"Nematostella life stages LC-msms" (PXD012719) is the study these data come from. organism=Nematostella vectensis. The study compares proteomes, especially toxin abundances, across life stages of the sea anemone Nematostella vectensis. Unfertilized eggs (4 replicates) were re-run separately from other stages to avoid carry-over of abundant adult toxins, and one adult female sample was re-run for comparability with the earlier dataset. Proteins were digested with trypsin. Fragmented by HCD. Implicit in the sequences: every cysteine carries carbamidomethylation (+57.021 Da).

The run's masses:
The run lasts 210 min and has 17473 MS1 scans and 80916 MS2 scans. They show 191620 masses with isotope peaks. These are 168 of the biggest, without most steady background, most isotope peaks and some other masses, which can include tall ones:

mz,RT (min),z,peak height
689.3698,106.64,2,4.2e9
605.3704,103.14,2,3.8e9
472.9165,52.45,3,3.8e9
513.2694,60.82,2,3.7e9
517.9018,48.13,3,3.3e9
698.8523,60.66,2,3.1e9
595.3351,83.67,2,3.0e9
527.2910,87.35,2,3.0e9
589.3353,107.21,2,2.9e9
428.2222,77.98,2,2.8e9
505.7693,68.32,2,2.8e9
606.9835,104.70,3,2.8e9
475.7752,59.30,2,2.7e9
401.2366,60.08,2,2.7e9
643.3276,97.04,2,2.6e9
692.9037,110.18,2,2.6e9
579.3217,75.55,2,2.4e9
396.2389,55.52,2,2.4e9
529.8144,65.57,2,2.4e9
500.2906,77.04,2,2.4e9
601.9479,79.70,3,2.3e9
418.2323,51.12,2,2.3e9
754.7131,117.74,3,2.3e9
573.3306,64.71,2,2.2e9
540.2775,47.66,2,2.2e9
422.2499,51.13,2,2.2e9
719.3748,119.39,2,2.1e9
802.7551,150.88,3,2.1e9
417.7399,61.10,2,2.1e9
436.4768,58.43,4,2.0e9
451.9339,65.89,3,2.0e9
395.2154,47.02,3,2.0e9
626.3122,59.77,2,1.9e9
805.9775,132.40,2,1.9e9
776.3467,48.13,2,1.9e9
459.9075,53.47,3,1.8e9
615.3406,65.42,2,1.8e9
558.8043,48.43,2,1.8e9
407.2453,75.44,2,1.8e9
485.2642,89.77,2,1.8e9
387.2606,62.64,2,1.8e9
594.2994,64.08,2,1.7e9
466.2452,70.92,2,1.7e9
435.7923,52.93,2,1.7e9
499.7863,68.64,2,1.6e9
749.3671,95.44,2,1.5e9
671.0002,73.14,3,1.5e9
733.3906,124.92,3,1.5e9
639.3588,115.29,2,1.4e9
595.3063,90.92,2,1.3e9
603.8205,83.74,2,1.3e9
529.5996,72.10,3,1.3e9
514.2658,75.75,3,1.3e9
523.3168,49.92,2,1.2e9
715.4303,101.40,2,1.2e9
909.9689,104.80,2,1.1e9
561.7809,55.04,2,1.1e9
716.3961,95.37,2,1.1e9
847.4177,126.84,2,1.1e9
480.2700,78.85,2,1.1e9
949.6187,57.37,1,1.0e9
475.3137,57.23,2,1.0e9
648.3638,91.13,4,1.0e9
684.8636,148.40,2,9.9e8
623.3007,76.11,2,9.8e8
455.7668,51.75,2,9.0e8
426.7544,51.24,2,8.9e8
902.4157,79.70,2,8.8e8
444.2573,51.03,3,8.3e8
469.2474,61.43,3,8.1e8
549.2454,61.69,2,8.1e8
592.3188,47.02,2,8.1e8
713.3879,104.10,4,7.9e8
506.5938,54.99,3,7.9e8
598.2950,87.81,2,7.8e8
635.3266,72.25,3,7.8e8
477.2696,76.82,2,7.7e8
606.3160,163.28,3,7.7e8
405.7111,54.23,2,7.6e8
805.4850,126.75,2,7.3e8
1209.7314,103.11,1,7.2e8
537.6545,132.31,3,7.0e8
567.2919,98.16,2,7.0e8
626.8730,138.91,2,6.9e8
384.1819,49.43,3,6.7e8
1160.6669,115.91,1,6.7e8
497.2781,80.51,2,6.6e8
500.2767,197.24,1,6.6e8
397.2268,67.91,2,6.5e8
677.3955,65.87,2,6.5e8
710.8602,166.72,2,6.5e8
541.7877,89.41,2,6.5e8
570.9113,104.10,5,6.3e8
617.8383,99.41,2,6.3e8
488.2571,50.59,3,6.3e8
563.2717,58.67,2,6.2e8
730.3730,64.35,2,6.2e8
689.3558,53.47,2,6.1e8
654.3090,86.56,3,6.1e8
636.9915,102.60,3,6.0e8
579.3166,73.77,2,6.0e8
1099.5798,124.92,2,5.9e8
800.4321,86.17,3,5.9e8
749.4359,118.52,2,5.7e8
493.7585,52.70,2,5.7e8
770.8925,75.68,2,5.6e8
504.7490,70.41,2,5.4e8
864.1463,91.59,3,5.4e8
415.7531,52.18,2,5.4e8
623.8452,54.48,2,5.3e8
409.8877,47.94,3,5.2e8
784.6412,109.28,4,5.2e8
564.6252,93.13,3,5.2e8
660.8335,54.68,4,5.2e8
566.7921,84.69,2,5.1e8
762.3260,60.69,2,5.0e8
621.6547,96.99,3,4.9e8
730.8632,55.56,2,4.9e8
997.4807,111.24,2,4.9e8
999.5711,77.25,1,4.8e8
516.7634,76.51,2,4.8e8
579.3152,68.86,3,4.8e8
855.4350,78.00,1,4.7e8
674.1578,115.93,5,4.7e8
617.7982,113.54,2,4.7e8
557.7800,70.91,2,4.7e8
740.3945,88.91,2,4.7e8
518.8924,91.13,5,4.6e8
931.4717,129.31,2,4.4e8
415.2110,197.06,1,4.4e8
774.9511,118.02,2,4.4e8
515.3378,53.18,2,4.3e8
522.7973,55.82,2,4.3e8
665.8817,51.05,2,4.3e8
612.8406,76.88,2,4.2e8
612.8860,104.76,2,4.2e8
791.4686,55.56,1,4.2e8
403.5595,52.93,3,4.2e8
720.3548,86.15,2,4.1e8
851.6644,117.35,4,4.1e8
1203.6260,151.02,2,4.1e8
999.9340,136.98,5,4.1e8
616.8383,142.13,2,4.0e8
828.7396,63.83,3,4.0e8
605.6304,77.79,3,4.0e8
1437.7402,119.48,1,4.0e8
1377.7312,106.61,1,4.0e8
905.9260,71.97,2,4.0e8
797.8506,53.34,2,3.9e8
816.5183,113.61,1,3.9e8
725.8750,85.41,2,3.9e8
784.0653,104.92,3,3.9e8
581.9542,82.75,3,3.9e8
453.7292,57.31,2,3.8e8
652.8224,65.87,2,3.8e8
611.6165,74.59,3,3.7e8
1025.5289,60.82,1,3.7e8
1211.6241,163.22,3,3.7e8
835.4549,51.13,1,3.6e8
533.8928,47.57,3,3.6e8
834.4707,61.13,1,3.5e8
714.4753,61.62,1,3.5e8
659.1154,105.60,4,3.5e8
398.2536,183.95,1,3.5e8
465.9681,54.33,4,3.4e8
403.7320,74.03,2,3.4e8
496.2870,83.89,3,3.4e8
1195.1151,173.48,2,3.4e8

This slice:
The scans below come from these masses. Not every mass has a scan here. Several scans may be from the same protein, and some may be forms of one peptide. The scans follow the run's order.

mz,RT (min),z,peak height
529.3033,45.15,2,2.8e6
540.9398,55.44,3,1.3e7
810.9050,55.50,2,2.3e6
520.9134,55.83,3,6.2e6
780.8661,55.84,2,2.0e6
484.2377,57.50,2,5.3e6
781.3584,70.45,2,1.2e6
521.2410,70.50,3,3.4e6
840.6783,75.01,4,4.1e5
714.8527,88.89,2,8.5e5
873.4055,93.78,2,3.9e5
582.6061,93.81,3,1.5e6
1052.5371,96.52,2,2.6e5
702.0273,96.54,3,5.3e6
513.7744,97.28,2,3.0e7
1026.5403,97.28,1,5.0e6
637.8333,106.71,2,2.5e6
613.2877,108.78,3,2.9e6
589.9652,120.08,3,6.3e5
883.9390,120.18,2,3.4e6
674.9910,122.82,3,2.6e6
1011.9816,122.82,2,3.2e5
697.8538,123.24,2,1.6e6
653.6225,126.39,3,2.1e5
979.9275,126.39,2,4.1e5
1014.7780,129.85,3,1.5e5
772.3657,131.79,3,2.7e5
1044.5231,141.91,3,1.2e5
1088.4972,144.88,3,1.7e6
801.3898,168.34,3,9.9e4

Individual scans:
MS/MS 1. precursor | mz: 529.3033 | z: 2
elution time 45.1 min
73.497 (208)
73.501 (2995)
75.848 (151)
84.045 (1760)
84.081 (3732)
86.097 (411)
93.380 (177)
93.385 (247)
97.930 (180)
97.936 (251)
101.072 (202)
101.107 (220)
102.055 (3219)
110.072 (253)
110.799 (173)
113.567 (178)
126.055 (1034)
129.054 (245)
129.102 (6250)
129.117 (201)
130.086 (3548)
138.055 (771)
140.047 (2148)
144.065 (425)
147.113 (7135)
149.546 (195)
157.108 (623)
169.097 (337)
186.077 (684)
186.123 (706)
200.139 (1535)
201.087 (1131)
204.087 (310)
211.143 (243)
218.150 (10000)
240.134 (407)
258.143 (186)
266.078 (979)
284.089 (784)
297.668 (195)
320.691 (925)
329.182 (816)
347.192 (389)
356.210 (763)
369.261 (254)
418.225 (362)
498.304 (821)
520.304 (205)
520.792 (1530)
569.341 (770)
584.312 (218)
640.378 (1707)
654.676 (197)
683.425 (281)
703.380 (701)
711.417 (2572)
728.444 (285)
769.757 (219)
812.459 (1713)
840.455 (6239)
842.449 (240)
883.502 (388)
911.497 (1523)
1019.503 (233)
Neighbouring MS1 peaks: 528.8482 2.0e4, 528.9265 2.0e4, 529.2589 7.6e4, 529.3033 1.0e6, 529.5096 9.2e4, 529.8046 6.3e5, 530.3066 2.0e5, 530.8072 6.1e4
Ranked matches:
1. RIVEAAAEAK | 99%
From: Glyoxylate reductase/hydroxypyruvate reductase (NEMVEDRAFT_v1g185114, A7S382)
Peak annotations: 84.045 immonium E-H2O, 84.081 immonium K-NH3, 86.097 immonium L/I, 101.107 immonium K, 102.055 immonium E, 129.102 y1-H2O, 130.086 y1-NH3, 147.113 y1, 200.139 y2-H2O, 201.087 int(EA), 218.150 y2, 320.691 b6++, 329.182 y3-H2O, 347.192 y3, 356.210 b7++, 369.261 b3, 418.225 y4, 498.304 b4, 520.792 precursor-NH3++, 569.341 b5, 640.378 b6, 711.417 b7, 812.459 a8, 840.455 b8, 883.502 a9, 911.497 b9

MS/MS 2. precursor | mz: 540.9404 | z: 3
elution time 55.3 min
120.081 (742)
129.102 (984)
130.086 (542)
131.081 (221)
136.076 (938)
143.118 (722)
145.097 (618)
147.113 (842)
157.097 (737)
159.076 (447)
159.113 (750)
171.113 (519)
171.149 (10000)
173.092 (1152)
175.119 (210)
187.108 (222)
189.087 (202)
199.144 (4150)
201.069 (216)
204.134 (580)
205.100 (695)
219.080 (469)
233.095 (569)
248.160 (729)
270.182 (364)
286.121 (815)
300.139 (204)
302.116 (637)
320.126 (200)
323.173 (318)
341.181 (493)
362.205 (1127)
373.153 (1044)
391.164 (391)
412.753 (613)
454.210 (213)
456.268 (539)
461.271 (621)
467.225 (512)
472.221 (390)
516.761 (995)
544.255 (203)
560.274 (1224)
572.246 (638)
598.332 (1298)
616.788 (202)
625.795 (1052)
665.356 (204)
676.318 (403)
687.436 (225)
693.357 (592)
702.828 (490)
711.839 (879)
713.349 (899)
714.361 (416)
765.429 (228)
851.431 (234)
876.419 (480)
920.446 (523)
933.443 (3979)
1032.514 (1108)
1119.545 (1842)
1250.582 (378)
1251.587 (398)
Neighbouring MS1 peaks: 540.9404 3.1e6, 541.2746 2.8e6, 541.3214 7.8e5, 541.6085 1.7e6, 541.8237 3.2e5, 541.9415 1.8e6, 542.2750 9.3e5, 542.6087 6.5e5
Ranked matches:
1. VVATMSVGYDHVNTK | 99%
From: Glyoxylate reductase/hydroxypyruvate reductase (NEMVEDRAFT_v1g185114, A7S382)
Peak annotations: 129.102 y1-H2O, 130.086 y1-NH3, 136.076 immonium Y, 143.118 int(VA-CO), 147.113 y1, 157.097 int(VG), 159.113 int(SV-CO), 171.113 int(VA), 171.149 a2, 173.092 y3-NH3++, 187.108 int(SV), 199.144 b2, 201.069 int(MS-H2O), 205.100 int(TM-CO), 219.080 int(MS), 233.095 int(TM), 248.160 y2, 270.182 b3, 302.116 int(TMS-H2O), 320.126 int(TMS), 362.205 y3, 391.164 int(ATMS), 461.271 y4, 467.225 y8++, 516.761 y9++, 560.274 y10++, 598.332 y5, 616.788 y11-H2O++, 625.795 y11++, 676.318 y12++, 702.828 y13-H2O++, 711.839 y13++, 713.349 y6, 876.419 y7, 933.443 y8, 1032.514 y9, 1119.545 y10, 1250.582 y11, 1251.587 y11 isotope

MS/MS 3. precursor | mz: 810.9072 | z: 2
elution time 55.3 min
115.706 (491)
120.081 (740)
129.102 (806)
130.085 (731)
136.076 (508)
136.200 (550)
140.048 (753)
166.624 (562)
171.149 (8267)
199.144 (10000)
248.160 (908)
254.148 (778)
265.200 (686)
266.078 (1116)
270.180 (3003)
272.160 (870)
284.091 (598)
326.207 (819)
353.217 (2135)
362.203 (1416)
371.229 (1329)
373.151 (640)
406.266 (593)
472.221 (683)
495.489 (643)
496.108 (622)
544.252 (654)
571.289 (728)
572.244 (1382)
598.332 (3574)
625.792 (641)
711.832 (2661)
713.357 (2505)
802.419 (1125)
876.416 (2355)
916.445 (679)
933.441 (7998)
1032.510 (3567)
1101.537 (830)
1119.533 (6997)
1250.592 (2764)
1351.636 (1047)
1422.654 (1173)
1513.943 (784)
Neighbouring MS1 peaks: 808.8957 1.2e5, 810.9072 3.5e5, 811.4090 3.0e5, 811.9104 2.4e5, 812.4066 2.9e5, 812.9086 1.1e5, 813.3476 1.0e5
The same neutral mass as scan 2, at another charge and at about the same time. Shared peaks include scan 2's y6, y7, y8, y9, y10, y11, y11++ and y13++.
Ranked matches:
1. VVATMSVGYDHVNTK | 99%
From: Glyoxylate reductase/hydroxypyruvate reductase (NEMVEDRAFT_v1g185114, A7S382)
Peak annotations: 129.102 y1-H2O, 130.085 y1-NH3, 136.076 immonium Y, 171.149 a2, 199.144 b2, 248.160 y2, 254.148 int(VAT-H2O), 270.180 b3, 272.160 int(VAT), 353.217 b4-H2O, 362.203 y3, 371.229 b4, 571.289 b6-H2O, 598.332 y5, 625.792 y11++, 711.832 y13++, 713.357 y6, 876.416 y7, 933.441 y8, 1032.510 y9, 1101.537 y10-H2O, 1119.533 y10, 1250.592 y11, 1351.636 y12, 1422.654 y13

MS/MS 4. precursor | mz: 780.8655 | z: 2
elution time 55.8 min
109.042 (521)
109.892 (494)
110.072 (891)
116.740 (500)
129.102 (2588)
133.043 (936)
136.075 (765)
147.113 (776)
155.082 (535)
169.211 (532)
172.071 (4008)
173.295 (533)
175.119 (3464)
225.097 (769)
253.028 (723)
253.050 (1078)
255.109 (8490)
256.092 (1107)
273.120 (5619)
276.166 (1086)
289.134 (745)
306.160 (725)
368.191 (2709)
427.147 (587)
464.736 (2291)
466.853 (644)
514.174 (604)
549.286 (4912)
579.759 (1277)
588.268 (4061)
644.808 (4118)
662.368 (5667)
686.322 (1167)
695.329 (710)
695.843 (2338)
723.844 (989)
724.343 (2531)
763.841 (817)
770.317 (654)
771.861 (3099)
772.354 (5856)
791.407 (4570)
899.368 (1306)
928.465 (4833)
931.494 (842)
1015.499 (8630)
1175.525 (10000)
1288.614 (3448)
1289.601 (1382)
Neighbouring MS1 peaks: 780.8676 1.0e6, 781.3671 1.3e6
Ranked matches:
1. NGTICSHELGSVMR | 99%
From: EF-hand domain-containing protein (NEMVEDRAFT_v1g236522, A7RPP0)
Peak annotations: 110.072 immonium H, 133.043 immonium C(cam), 172.071 b2, 175.119 y1, 225.097 int(SH), 255.109 b3-H2O, 256.092 b3-NH3, 273.120 b3, 289.134 y2-NH3, 306.160 y2, 368.191 b4-H2O, 464.736 y8++, 514.174 int(CSHE), 549.286 y5, 579.759 y10-NH3++, 588.268 y10++, 644.808 y11++, 662.368 y6, 686.322 y12-H2O++, 695.329 y12++, 723.844 y13++, 770.317 b7, 771.861 precursor-H2O++, 772.354 precursor-NH3++, 791.407 y7, 899.368 b8, 928.465 y8, 1015.499 y9, 1175.525 y10, 1288.614 y11

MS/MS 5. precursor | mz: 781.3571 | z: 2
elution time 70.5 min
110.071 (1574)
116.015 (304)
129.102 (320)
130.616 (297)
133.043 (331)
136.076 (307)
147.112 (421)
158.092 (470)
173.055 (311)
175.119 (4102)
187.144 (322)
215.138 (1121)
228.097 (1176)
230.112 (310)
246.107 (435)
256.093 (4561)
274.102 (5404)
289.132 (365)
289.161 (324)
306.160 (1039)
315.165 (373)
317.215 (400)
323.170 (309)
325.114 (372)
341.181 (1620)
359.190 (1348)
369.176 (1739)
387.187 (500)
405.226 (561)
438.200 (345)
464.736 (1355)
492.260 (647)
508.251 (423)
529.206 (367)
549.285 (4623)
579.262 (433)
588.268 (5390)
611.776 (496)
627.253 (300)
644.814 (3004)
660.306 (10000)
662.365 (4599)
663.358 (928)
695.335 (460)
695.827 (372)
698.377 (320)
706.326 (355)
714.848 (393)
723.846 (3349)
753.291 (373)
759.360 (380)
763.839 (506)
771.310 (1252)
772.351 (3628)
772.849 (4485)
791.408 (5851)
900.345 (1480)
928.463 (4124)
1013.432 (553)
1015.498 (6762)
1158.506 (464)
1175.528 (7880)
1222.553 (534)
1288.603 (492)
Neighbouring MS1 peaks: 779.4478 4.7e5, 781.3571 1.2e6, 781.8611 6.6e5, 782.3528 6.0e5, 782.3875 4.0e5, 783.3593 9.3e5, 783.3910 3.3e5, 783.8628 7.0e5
Against scan 4, this peptide measures about 0.98 Da heavier. Shared peaks include that scan's y8++, y9, y10, y10++, y11, y11++, y12++ and y13++. Moved by the same mass: scan 4's b2 to 173.055, b3 to 274.102, b7 to 771.310, b8 to 900.345.
Ranked matches:
1. N(+0.98)GTICSHELGSVMR | 99%
From: EF-hand domain-containing protein (NEMVEDRAFT_v1g236522, A7RPP0)
Peak annotations: 110.071 immonium H, 133.043 immonium C(cam), 158.092 y1-NH3, 173.055 b2, 175.119 y1, 187.144 int(TI-CO), 215.138 int(TI), 246.107 a3, 256.093 b3-H2O, 274.102 b3, 289.132 y2-NH3, 306.160 y2, 359.190 a4, 369.176 b4-H2O, 387.187 b4, 405.226 y3, 464.736 y8++, 492.260 y4, 508.251 y9++, 529.206 b5-H2O, 549.285 y5, 579.262 y10-H2O++, 588.268 y10++, 644.814 y11++, 662.365 y6, 695.335 y12++, 714.848 y13-H2O++, 723.846 y13++, 753.291 b7-H2O, 771.310 b7, 772.351 precursor-H2O++, 772.849 precursor-NH3++, 791.408 y7, 900.345 b8, 928.463 y8, 1013.432 b9, 1015.498 y9, 1158.506 y10-NH3, 1175.528 y10, 1288.603 y11

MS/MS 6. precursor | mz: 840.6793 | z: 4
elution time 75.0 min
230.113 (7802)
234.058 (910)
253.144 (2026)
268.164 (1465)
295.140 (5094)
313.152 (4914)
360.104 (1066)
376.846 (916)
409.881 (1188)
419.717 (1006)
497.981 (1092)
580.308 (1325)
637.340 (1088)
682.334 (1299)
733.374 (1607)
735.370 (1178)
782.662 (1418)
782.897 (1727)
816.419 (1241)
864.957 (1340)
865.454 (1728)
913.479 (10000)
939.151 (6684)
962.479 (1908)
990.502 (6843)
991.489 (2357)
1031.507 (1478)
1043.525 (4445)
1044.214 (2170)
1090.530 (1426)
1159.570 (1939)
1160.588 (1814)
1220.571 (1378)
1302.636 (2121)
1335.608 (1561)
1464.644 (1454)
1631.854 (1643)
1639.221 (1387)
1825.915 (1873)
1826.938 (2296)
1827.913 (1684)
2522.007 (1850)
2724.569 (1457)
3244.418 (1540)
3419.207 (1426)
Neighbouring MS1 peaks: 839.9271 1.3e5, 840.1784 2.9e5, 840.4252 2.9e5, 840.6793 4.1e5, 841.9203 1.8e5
Ranked matches:
1. TQPSQPAVLQTHQDPPPYVIENEQENLRK with an M+3 precursor | 55%
From: Secretory carrier-associated membrane protein (NEMVEDRAFT_v1g218524, A7SWE3), if the peptide is right
Peak annotations: 230.113 b2, 268.164 int(PAV), 295.140 int(QPS-H2O), 313.152 int(QPS), 580.308 int(PSQPAV), 816.419 y13++, 864.957 y14++, 865.454 y14++ isotope, 913.479 y15++, 939.151 y24+++, 962.479 y16-NH3++, 1159.570 y9, 1631.854 y13, 1825.915 y15

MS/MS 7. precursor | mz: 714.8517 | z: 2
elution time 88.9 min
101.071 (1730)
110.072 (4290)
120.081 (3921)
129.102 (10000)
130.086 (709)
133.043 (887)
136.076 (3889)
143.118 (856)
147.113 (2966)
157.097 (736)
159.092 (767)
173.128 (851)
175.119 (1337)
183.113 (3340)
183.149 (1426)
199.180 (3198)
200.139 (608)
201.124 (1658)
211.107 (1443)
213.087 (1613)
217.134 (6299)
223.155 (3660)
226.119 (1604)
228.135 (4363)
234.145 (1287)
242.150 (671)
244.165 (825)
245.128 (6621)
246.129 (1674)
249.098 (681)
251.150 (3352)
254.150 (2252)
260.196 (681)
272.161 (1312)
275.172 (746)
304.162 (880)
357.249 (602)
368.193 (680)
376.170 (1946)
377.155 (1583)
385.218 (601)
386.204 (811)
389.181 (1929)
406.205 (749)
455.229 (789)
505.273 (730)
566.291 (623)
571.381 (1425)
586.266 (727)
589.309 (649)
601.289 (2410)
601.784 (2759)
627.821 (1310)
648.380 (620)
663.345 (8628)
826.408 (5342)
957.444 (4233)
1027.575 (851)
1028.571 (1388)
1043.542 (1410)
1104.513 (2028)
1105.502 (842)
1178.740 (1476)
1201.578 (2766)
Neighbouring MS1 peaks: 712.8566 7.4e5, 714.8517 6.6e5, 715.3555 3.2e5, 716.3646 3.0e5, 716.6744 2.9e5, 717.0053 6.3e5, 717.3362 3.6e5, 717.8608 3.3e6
Ranked matches:
1. INPFMYPYQQK | 99%
From: Cholesterol 24-hydroxylase (NEMVEDRAFT_v1g101105, A7S1P0)
Peak annotations: 101.071 immonium Q, 120.081 immonium F, 129.102 y1-H2O, 130.086 y1-NH3, 136.076 immonium Y, 147.113 y1, 200.139 a2, 211.107 b2-NH3, 228.135 b2, 275.172 y2, 376.170 int(PFM), 385.218 y3-H2O, 386.204 y3-NH3, 389.181 int(PYQ), 455.229 b4-NH3, 566.291 y4, 586.266 b5-NH3, 601.289 y9++, 663.345 y5, 826.408 y6, 957.444 y7, 1104.513 y8, 1201.578 y9

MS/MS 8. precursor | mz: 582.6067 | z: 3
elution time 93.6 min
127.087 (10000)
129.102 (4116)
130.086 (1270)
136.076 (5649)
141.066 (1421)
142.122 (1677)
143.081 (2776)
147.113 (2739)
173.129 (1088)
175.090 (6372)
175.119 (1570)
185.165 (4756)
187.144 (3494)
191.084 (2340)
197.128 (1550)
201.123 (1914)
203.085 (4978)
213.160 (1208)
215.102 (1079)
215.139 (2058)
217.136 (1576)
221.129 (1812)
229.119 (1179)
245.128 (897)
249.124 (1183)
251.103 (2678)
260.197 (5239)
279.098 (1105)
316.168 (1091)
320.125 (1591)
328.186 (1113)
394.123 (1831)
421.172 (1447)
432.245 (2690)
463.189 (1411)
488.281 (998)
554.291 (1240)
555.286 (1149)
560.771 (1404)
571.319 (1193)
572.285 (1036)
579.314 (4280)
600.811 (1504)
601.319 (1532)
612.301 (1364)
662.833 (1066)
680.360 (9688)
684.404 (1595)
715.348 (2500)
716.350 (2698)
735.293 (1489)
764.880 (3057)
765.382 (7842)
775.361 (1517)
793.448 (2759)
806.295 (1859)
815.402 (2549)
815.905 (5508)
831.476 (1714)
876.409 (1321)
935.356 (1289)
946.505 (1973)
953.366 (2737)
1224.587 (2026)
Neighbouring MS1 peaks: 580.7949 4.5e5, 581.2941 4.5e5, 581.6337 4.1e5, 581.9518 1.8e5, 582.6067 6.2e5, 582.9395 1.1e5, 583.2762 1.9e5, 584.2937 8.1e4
Ranked matches:
1. SMDKDGDGFITFGDLK | 90%
From: EF-hand domain-containing protein (NEMVEDRAFT_v1g236522, A7RPP0)
Peak annotations: 129.102 y1-H2O, 130.086 y1-NH3, 147.113 y1, 191.084 a2, 260.197 y2, 320.125 int(DGF), 421.172 int(TFGD), 432.245 y4, 579.314 y5, 680.360 y6, 735.293 b14-NH3++, 793.448 y7, 806.295 b8, 935.356 b9-H2O, 953.366 b9

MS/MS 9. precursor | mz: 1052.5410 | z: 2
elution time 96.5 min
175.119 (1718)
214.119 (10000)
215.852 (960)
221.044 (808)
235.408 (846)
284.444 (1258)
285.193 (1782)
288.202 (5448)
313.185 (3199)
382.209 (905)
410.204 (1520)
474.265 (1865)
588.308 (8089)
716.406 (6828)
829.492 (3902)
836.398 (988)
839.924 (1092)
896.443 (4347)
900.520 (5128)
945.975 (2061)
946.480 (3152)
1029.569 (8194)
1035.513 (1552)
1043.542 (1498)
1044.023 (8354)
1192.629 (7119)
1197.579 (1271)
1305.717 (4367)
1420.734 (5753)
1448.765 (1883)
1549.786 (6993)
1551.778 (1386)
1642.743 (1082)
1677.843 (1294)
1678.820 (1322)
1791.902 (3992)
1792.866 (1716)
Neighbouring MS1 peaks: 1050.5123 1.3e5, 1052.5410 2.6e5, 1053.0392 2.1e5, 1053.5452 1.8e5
Ranked matches:
1. GGVVNQEDLYEALKNGEIR | 99%
From: Glyoxylate reductase/hydroxypyruvate reductase (NEMVEDRAFT_v1g185114, A7S382)
Peak annotations: 175.119 y1, 214.119 b3, 285.193 a4, 288.202 y2, 313.185 b4, 410.204 b5-NH3, 474.265 y4, 588.308 y5, 716.406 y6, 829.492 y7, 896.443 y15++, 900.520 y8, 945.975 y16++, 946.480 y16++ isotope, 1029.569 y9, 1043.542 precursor-H2O++, 1044.023 precursor-NH3++, 1192.629 y10, 1305.717 y11, 1420.734 y12, 1549.786 y13, 1677.843 y14, 1791.902 y15

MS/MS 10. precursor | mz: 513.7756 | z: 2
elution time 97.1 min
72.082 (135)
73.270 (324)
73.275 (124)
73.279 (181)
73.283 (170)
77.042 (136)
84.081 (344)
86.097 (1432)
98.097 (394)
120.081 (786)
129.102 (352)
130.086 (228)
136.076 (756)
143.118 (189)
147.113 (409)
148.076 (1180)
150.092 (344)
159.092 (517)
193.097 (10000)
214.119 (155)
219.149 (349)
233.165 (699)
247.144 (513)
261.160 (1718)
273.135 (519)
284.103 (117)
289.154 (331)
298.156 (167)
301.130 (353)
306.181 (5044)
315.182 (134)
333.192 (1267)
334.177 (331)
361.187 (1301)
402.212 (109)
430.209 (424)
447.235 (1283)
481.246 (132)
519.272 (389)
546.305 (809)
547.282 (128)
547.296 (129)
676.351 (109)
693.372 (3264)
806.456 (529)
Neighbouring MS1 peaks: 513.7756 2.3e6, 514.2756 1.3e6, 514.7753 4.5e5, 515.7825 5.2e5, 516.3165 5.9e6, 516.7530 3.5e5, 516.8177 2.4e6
Ranked matches:
1. FLREFGEK with an M+1 precursor | 95%
From: Cholesterol 24-hydroxylase (NEMVEDRAFT_v1g101105, A7S1P0)
Peak annotations: 84.081 immonium K-NH3, 86.097 immonium L/I, 120.081 immonium F, 129.102 y1-H2O, 130.086 y1-NH3, 147.113 y1, 233.165 a2, 261.160 b2, 546.305 b4, 676.351 b5-NH3, 693.372 b5

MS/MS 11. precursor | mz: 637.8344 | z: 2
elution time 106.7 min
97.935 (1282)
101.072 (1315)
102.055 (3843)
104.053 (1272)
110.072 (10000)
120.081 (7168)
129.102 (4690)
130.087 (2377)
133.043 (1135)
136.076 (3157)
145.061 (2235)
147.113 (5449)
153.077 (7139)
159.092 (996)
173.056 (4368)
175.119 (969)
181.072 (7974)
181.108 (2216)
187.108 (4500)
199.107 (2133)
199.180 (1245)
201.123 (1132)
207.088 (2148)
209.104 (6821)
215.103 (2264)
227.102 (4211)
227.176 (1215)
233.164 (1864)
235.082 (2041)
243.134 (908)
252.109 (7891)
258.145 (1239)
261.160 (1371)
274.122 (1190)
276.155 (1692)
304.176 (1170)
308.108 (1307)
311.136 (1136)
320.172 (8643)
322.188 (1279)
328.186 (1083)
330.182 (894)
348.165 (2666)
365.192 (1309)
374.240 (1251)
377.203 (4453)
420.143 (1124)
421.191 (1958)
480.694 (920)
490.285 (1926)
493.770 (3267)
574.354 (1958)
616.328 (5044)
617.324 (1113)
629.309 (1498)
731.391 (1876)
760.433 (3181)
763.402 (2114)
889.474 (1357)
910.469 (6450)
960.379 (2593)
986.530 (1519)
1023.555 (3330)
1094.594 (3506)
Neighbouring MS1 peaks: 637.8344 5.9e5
Ranked matches:
1. (+43.01)-HAIFCLLTEK | 90%
From: Glyoxylate reductase/hydroxypyruvate reductase (NEMVEDRAFT_v1g185114, A7S382)
Peak annotations: 102.055 immonium E, 110.072 immonium H, 120.081 immonium F, 129.102 y1-H2O, 130.087 y1-NH3, 133.043 immonium C(cam), 147.113 y1, 153.077 a1, 181.072 b1, 199.180 int(LL-CO), 227.176 int(LL), 233.164 int(IF-CO), 252.109 b2, 258.145 y2-H2O, 261.160 int(IF), 274.122 int(CL), 276.155 y2, 308.108 int(FC), 365.192 b3, 377.203 y3, 421.191 int(IFC), 490.285 y4, 763.402 y6, 910.469 y7, 1023.555 y8, 1094.594 y9

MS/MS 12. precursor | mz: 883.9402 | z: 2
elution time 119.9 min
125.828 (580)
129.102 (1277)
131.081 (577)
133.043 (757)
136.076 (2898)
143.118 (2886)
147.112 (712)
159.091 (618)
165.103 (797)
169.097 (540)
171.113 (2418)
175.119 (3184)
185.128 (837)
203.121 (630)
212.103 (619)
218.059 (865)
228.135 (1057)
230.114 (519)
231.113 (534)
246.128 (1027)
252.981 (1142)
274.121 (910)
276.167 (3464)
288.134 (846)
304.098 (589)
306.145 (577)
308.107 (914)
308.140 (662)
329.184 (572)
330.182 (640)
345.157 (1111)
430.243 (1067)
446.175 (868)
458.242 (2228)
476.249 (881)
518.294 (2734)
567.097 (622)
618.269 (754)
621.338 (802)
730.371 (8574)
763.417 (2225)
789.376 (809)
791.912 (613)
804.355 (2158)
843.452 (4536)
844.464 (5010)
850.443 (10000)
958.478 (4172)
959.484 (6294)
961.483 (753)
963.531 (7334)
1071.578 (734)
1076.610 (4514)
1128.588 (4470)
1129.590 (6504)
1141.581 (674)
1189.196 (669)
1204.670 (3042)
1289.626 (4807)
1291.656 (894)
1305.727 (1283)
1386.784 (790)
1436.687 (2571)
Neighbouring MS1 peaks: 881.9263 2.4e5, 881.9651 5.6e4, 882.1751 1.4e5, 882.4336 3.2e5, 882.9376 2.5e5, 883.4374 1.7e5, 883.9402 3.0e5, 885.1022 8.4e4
Ranked matches:
1. AGMDSTQLISAAMTTIR | 99%
From: Ubiquinone biosynthesis protein (NEMVEDRAFT_v1g193777, A7SUS2)
Peak annotations: 175.119 y1, 212.103 int(SAA-H2O), 230.114 int(SAA), 274.121 int(AAM), 304.098 int(GMD), 621.338 y5, 763.417 y7, 804.355 b8, 850.443 y8, 963.531 y9, 1076.610 y10, 1204.670 y11, 1305.727 y12
Likely interfering peptide: GLGTFCGIDLPDLETR, charge 2, m/z 882.43; its peaks: 171.113 b2, 228.135 b3, 276.167 y2, 329.184 b4, 476.249 b5, 518.294 y4, 730.371 y6, 843.452 y7, 958.478 y8, 1128.588 y10

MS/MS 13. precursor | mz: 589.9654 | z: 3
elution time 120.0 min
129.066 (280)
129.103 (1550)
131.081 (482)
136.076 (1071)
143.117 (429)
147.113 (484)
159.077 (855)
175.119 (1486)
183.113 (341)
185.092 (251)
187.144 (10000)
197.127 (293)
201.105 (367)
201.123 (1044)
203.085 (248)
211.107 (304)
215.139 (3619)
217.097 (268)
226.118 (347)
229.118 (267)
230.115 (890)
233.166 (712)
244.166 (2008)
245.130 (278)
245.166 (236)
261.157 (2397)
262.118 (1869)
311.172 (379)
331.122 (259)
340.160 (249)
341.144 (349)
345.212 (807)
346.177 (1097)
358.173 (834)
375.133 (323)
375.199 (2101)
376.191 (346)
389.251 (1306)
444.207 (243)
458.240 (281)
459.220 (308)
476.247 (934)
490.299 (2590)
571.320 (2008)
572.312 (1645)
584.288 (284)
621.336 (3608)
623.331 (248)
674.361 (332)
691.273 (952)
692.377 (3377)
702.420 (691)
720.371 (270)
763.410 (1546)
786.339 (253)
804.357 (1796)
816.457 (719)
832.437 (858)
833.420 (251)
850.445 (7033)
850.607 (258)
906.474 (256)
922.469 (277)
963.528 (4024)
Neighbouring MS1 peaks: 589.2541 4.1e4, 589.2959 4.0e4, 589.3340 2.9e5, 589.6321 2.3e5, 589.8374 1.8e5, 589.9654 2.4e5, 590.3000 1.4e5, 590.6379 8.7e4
Ranked matches:
1. AGMDSTQLISAAMTTIR with an M+1 precursor | 99%
From: Ubiquinone biosynthesis protein (NEMVEDRAFT_v1g193777, A7SUS2)
Peak annotations: 129.066 b2, 131.081 int(SA-CO), 159.077 int(SA), 175.119 y1, 183.113 int(IS-H2O), 187.144 int(TI-CO), 197.127 int(TI-H2O), 201.123 int(IS), 203.085 int(AM), 215.139 int(TI), 230.115 int(TQ), 311.172 y5++, 375.133 b4, 389.251 y3, 490.299 y4, 621.336 y5, 674.361 y6-H2O, 691.273 b7, 692.377 y6, 763.410 y7, 786.339 b8-H2O, 804.357 b8, 832.437 y8-H2O, 833.420 y8-NH3, 850.445 y8, 963.528 y9

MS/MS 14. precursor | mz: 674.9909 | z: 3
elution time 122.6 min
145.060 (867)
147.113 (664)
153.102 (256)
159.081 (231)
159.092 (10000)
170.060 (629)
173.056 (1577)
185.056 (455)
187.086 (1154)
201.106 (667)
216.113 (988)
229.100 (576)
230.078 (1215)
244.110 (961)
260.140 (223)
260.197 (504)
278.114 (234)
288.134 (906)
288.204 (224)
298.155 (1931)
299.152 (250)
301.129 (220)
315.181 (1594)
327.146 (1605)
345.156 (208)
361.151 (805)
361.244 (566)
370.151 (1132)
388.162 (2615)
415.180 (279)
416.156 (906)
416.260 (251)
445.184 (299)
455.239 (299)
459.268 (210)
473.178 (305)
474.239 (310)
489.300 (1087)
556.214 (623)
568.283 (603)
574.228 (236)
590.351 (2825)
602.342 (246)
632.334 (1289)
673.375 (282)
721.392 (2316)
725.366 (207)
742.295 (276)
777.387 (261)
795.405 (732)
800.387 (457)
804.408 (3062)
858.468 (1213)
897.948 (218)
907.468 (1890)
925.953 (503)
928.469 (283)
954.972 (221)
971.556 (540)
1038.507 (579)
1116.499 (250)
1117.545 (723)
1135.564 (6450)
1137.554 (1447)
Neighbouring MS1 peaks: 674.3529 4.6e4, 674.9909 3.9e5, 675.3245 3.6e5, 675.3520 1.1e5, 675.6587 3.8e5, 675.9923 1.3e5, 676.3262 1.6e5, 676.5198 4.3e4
Ranked matches:
1. N(+0.98)GGWGTWKPMWMTGATLK | 98%
From: Glyoxylate reductase/hydroxypyruvate reductase (NEMVEDRAFT_v1g185114, A7S382)
Peak annotations: 145.060 a2, 147.113 y1, 159.092 immonium W, 173.056 b2, 201.106 int(PM-CO), 216.113 int(GW-CO), 229.100 int(PM), 230.078 b3, 244.110 int(GW), 260.140 int(TW-CO), 260.197 y2, 288.134 int(TW), 301.129 int(GGW), 315.181 int(WK), 327.146 int(WGT-H2O), 345.156 int(WGT), 361.244 y3, 388.162 a4, 415.180 int(PMW), 416.156 b4, 445.184 a5, 473.178 b5, 489.300 y5, 556.214 b6-H2O, 568.283 y10++, 574.228 b6, 590.351 y6, 632.334 y11++, 721.392 y7, 725.366 y12++, 742.295 b7-H2O, 795.405 y14-H2O++, 804.408 y14++, 907.468 y8, 925.953 y16++, 1038.507 y9, 1116.499 b10, 1117.545 y10-H2O, 1135.564 y10

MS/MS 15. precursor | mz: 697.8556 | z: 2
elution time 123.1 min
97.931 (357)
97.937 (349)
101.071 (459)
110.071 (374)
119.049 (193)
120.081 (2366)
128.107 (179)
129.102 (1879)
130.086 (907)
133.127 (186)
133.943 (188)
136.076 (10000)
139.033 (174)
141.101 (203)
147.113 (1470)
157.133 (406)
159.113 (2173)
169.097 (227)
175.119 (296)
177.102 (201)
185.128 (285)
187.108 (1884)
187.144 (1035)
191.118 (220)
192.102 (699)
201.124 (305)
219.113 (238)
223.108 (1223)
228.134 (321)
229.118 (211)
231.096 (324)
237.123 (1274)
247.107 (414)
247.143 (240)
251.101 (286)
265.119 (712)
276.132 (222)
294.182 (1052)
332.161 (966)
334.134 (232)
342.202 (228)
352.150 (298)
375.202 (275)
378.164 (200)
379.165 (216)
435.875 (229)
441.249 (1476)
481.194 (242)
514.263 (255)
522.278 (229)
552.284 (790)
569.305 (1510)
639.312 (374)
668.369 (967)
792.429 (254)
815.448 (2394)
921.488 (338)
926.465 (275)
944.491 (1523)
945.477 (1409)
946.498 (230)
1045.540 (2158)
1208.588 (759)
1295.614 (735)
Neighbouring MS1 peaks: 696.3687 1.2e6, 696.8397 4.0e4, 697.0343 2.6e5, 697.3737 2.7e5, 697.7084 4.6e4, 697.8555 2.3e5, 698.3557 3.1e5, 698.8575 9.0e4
Ranked matches:
1. VSYTEFVQFFK | 99%
From: EF-hand domain-containing protein (NEMVEDRAFT_v1g236522, A7RPP0)
Peak annotations: 101.071 immonium Q, 120.081 immonium F, 129.102 y1-H2O, 130.086 y1-NH3, 136.076 immonium Y, 147.113 y1, 159.113 a2, 169.097 b2-H2O, 187.108 b2, 223.108 int(SY-CO), 228.134 int(VQ), 231.096 int(TE), 237.123 int(YT-CO), 247.107 int(YT-H2O), 247.143 int(FV), 251.101 int(SY), 265.119 int(YT), 276.132 int(QF), 294.182 y2, 332.161 b3-H2O, 352.150 int(SYT), 375.202 int(FVQ), 378.164 int(TEF), 441.249 y3, 481.194 int(SYTE), 514.263 y8-H2O++, 552.284 y4-NH3, 569.305 y4, 639.312 y10-H2O++, 668.369 y5, 815.448 y6, 926.465 y7-H2O, 944.491 y7, 1045.540 y8, 1208.588 y9, 1295.614 y10

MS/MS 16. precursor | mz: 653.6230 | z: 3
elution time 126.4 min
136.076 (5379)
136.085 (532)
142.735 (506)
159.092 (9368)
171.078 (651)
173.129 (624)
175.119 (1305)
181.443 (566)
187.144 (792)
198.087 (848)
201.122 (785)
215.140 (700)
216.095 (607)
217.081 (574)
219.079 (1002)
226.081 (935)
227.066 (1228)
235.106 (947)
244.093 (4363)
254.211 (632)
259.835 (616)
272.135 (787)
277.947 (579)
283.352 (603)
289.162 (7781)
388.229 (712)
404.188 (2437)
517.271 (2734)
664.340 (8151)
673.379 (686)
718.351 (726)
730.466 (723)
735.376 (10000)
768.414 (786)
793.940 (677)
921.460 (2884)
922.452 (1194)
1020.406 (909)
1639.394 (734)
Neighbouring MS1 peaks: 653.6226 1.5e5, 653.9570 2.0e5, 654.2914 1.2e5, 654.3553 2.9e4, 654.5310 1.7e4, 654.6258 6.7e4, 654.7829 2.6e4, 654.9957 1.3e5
Ranked matches:
1. DQSEDFTNTWAFLDNR | 99%
From: Ubiquinone biosynthesis protein (NEMVEDRAFT_v1g193777, A7SUS2)
Peak annotations: 159.092 immonium W, 175.119 y1, 216.095 a2, 217.081 int(SE), 226.081 b2-H2O, 227.066 b2-NH3, 244.093 b2, 272.135 y2-NH3, 289.162 y2, 404.188 y3, 517.271 y4, 664.340 y5, 718.351 y6-NH3, 735.376 y6, 921.460 y7

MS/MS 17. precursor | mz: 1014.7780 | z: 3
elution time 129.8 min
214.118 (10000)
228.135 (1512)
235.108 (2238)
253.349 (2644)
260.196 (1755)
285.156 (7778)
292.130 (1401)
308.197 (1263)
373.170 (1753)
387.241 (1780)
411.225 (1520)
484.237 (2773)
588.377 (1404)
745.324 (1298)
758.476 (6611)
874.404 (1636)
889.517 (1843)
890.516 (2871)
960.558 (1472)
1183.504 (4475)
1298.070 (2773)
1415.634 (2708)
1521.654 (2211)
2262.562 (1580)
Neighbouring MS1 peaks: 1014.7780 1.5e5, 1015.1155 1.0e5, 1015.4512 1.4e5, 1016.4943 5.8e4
Ranked matches:
1. NVAYMVDEIWYHAGDTSTDYNWYTK | 90%
From: Ubiquinone biosynthesis protein (NEMVEDRAFT_v1g193777, A7SUS2)
Peak annotations: 214.118 b2, 285.156 b3, 411.225 y3, 874.404 y6, 1298.070 y21++, 1521.654 b12

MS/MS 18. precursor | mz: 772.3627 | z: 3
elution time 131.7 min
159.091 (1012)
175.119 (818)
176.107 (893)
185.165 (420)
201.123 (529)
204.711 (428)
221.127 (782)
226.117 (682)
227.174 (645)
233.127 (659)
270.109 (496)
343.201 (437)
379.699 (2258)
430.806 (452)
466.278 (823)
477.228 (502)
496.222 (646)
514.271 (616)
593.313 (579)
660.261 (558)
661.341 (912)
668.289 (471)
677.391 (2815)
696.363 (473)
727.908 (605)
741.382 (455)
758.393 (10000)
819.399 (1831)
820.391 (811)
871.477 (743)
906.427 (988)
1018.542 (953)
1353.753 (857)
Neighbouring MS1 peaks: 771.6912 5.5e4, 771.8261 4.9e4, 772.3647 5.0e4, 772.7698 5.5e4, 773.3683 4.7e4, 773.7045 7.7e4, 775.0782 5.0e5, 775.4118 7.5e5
Ranked matches:
1. FGPGSDDTITSSMFLPFANGPR with an M+1 precursor | 90%
From: Cholesterol 24-hydroxylase (NEMVEDRAFT_v1g101105, A7S1P0)
Peak annotations: 175.119 y1, 379.699 y7++, 514.271 y5, 661.341 y6, 758.393 y7, 871.477 y8, 1018.542 y9

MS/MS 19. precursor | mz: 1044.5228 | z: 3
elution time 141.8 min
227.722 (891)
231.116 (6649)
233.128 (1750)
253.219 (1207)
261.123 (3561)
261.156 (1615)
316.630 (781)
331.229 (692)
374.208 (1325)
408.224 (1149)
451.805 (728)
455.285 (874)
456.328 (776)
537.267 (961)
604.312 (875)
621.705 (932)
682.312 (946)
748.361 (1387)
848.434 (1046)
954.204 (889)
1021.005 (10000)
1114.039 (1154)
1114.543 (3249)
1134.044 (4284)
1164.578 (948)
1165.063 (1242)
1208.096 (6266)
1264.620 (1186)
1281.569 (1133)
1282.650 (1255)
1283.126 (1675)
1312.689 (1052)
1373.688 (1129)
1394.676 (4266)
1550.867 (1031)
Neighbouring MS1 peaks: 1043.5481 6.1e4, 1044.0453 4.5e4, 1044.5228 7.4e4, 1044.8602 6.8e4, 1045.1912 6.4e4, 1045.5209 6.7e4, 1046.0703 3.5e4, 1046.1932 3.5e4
Ranked matches:
1. MVIPYISTWPQAMQLMMRPENAPDALK | 90%
From: Ubiquinone biosynthesis protein (NEMVEDRAFT_v1g193777, A7SUS2)
Peak annotations: 231.116 b2, 233.128 int(PY-CO), 261.123 int(PY), 331.229 y3, 374.208 int(IPY), 604.312 b5, 748.361 int(PYISTW), 1021.005 y18++, 1114.039 y19++, 1164.578 y20++, 1208.096 y21++, 1264.620 y22++, 1394.676 y24++

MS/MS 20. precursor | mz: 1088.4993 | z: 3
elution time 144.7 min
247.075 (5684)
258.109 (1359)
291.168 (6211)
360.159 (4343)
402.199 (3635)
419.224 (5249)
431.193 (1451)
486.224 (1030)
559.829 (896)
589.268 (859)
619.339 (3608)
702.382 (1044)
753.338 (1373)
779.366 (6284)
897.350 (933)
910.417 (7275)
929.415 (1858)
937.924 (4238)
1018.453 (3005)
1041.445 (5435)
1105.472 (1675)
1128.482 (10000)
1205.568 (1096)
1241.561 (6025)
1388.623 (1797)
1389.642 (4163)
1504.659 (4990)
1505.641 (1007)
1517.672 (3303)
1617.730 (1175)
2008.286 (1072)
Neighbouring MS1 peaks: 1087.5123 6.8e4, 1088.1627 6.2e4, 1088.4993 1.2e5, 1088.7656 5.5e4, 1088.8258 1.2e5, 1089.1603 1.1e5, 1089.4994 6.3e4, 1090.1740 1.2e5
Ranked matches:
1. DMIASADKDASGNIDLQEFLSMMCTVQSGK with an M+1 precursor | 99%
From: EF-hand domain-containing protein (NEMVEDRAFT_v1g236522, A7RPP0)
Peak annotations: 247.075 b2, 258.109 int(QE), 291.168 y3, 360.159 b3, 402.199 y4-NH3, 419.224 y4, 431.193 b4, 589.268 b6, 619.339 y6, 779.366 y7, 910.417 y8, 929.415 b9-H2O, 937.924 b18++, 1018.453 b10, 1041.445 y9, 1105.472 b11, 1128.482 y10, 1241.561 y11, 1388.623 y12, 1389.642 b14, 1504.659 b15, 1517.672 y13, 1617.730 b16

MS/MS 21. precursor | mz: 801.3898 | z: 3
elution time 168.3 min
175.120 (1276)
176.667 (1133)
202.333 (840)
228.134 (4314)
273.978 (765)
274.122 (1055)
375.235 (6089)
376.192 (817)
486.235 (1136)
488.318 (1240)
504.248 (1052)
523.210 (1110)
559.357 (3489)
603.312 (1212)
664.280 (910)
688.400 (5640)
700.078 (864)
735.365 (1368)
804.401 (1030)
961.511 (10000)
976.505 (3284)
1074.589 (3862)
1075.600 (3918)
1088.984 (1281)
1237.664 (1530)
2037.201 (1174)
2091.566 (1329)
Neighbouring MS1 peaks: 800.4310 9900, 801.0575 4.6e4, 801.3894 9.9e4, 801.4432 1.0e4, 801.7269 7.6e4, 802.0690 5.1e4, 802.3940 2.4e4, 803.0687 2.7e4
Ranked matches: no confident match

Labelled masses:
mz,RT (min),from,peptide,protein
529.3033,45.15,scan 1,RIVEAAAEAK,Glyoxylate reductase/hydroxypyruvate reductase (A7S382)
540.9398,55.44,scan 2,VVATMSVGYDHVNTK,Glyoxylate reductase/hydroxypyruvate reductase (A7S382)
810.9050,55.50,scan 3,VVATMSVGYDHVNTK,Glyoxylate reductase/hydroxypyruvate reductase (A7S382)
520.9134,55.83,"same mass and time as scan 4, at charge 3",NGTICSHELGSVMR,EF-hand domain-containing protein (A7RPP0)
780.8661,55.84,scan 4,NGTICSHELGSVMR,EF-hand domain-containing protein (A7RPP0)
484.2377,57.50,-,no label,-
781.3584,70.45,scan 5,N(+0.98)GTICSHELGSVMR,EF-hand domain-containing protein (A7RPP0)
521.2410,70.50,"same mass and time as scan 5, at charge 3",N(+0.98)GTICSHELGSVMR,EF-hand domain-containing protein (A7RPP0)
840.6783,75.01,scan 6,TQPSQPAVLQTHQDPPPYVIENEQENLRK with an M+3 precursor (uncertain),"Secretory carrier-associated membrane protein (A7SWE3), if the peptide is right"
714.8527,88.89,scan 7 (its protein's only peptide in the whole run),INPFMYPYQQK,Cholesterol 24-hydroxylase (A7S1P0) (rests on one peptide)
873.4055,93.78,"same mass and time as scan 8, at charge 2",SMDKDGDGFITFGDLK,EF-hand domain-containing protein (A7RPP0)
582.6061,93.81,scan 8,SMDKDGDGFITFGDLK,EF-hand domain-containing protein (A7RPP0)
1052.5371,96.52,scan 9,GGVVNQEDLYEALKNGEIR,Glyoxylate reductase/hydroxypyruvate reductase (A7S382)
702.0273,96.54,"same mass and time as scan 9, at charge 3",GGVVNQEDLYEALKNGEIR,Glyoxylate reductase/hydroxypyruvate reductase (A7S382)
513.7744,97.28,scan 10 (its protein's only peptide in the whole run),FLREFGEK with an M+1 precursor,Cholesterol 24-hydroxylase (A7S1P0) (rests on one peptide)
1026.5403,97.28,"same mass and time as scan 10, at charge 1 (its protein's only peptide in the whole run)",FLREFGEK with an M+1 precursor,Cholesterol 24-hydroxylase (A7S1P0) (rests on one peptide)
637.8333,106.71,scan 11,(+43.01)-HAIFCLLTEK,Glyoxylate reductase/hydroxypyruvate reductase (A7S382)
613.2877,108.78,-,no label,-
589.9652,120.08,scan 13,AGMDSTQLISAAMTTIR with an M+1 precursor,Ubiquinone biosynthesis protein (A7SUS2)
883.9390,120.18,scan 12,AGMDSTQLISAAMTTIR,Ubiquinone biosynthesis protein (A7SUS2)
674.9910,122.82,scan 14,N(+0.98)GGWGTWKPMWMTGATLK,Glyoxylate reductase/hydroxypyruvate reductase (A7S382)
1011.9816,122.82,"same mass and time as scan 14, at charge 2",N(+0.98)GGWGTWKPMWMTGATLK,Glyoxylate reductase/hydroxypyruvate reductase (A7S382)
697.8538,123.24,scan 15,VSYTEFVQFFK,EF-hand domain-containing protein (A7RPP0)
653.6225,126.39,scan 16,DQSEDFTNTWAFLDNR,Ubiquinone biosynthesis protein (A7SUS2)
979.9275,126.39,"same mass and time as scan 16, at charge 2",DQSEDFTNTWAFLDNR,Ubiquinone biosynthesis protein (A7SUS2)
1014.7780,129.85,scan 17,NVAYMVDEIWYHAGDTSTDYNWYTK,Ubiquinone biosynthesis protein (A7SUS2)
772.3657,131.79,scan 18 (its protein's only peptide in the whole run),FGPGSDDTITSSMFLPFANGPR with an M+1 precursor,Cholesterol 24-hydroxylase (A7S1P0) (rests on one peptide)
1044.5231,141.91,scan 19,MVIPYISTWPQAMQLMMRPENAPDALK,Ubiquinone biosynthesis protein (A7SUS2)
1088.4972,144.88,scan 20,DMIASADKDASGNIDLQEFLSMMCTVQSGK with an M+1 precursor,EF-hand domain-containing protein (A7RPP0)
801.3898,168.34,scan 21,no label,-

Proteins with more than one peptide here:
- Scans 1, 2, 3, 9, 11 and 14: 5 peptides of Glyoxylate reductase/hydroxypyruvate reductase (NEMVEDRAFT_v1g185114, A7S382). These scans cover residues 48-57, 72-86, 120-147 and 241-259 of its 323 residues.
- Scans 4, 5, 8, 15 and 20: 4 peptides of EF-hand domain-containing protein (NEMVEDRAFT_v1g236522, A7RPP0). These scans cover residues 25-38, 51-80, 90-105 and 135-145 of its 148 residues.
- Scans 7, 10 and 18: 3 peptides of Cholesterol 24-hydroxylase (NEMVEDRAFT_v1g101105, A7S1P0). These scans cover residues 211-221, 228-235 and 397-418 of its 472 residues.
- Scans 12, 13, 16, 17 and 19: 4 peptides of Ubiquinone biosynthesis protein (NEMVEDRAFT_v1g193777, A7SUS2). These scans cover residues 180-231, 249-264 and 281-297 of its 307 residues.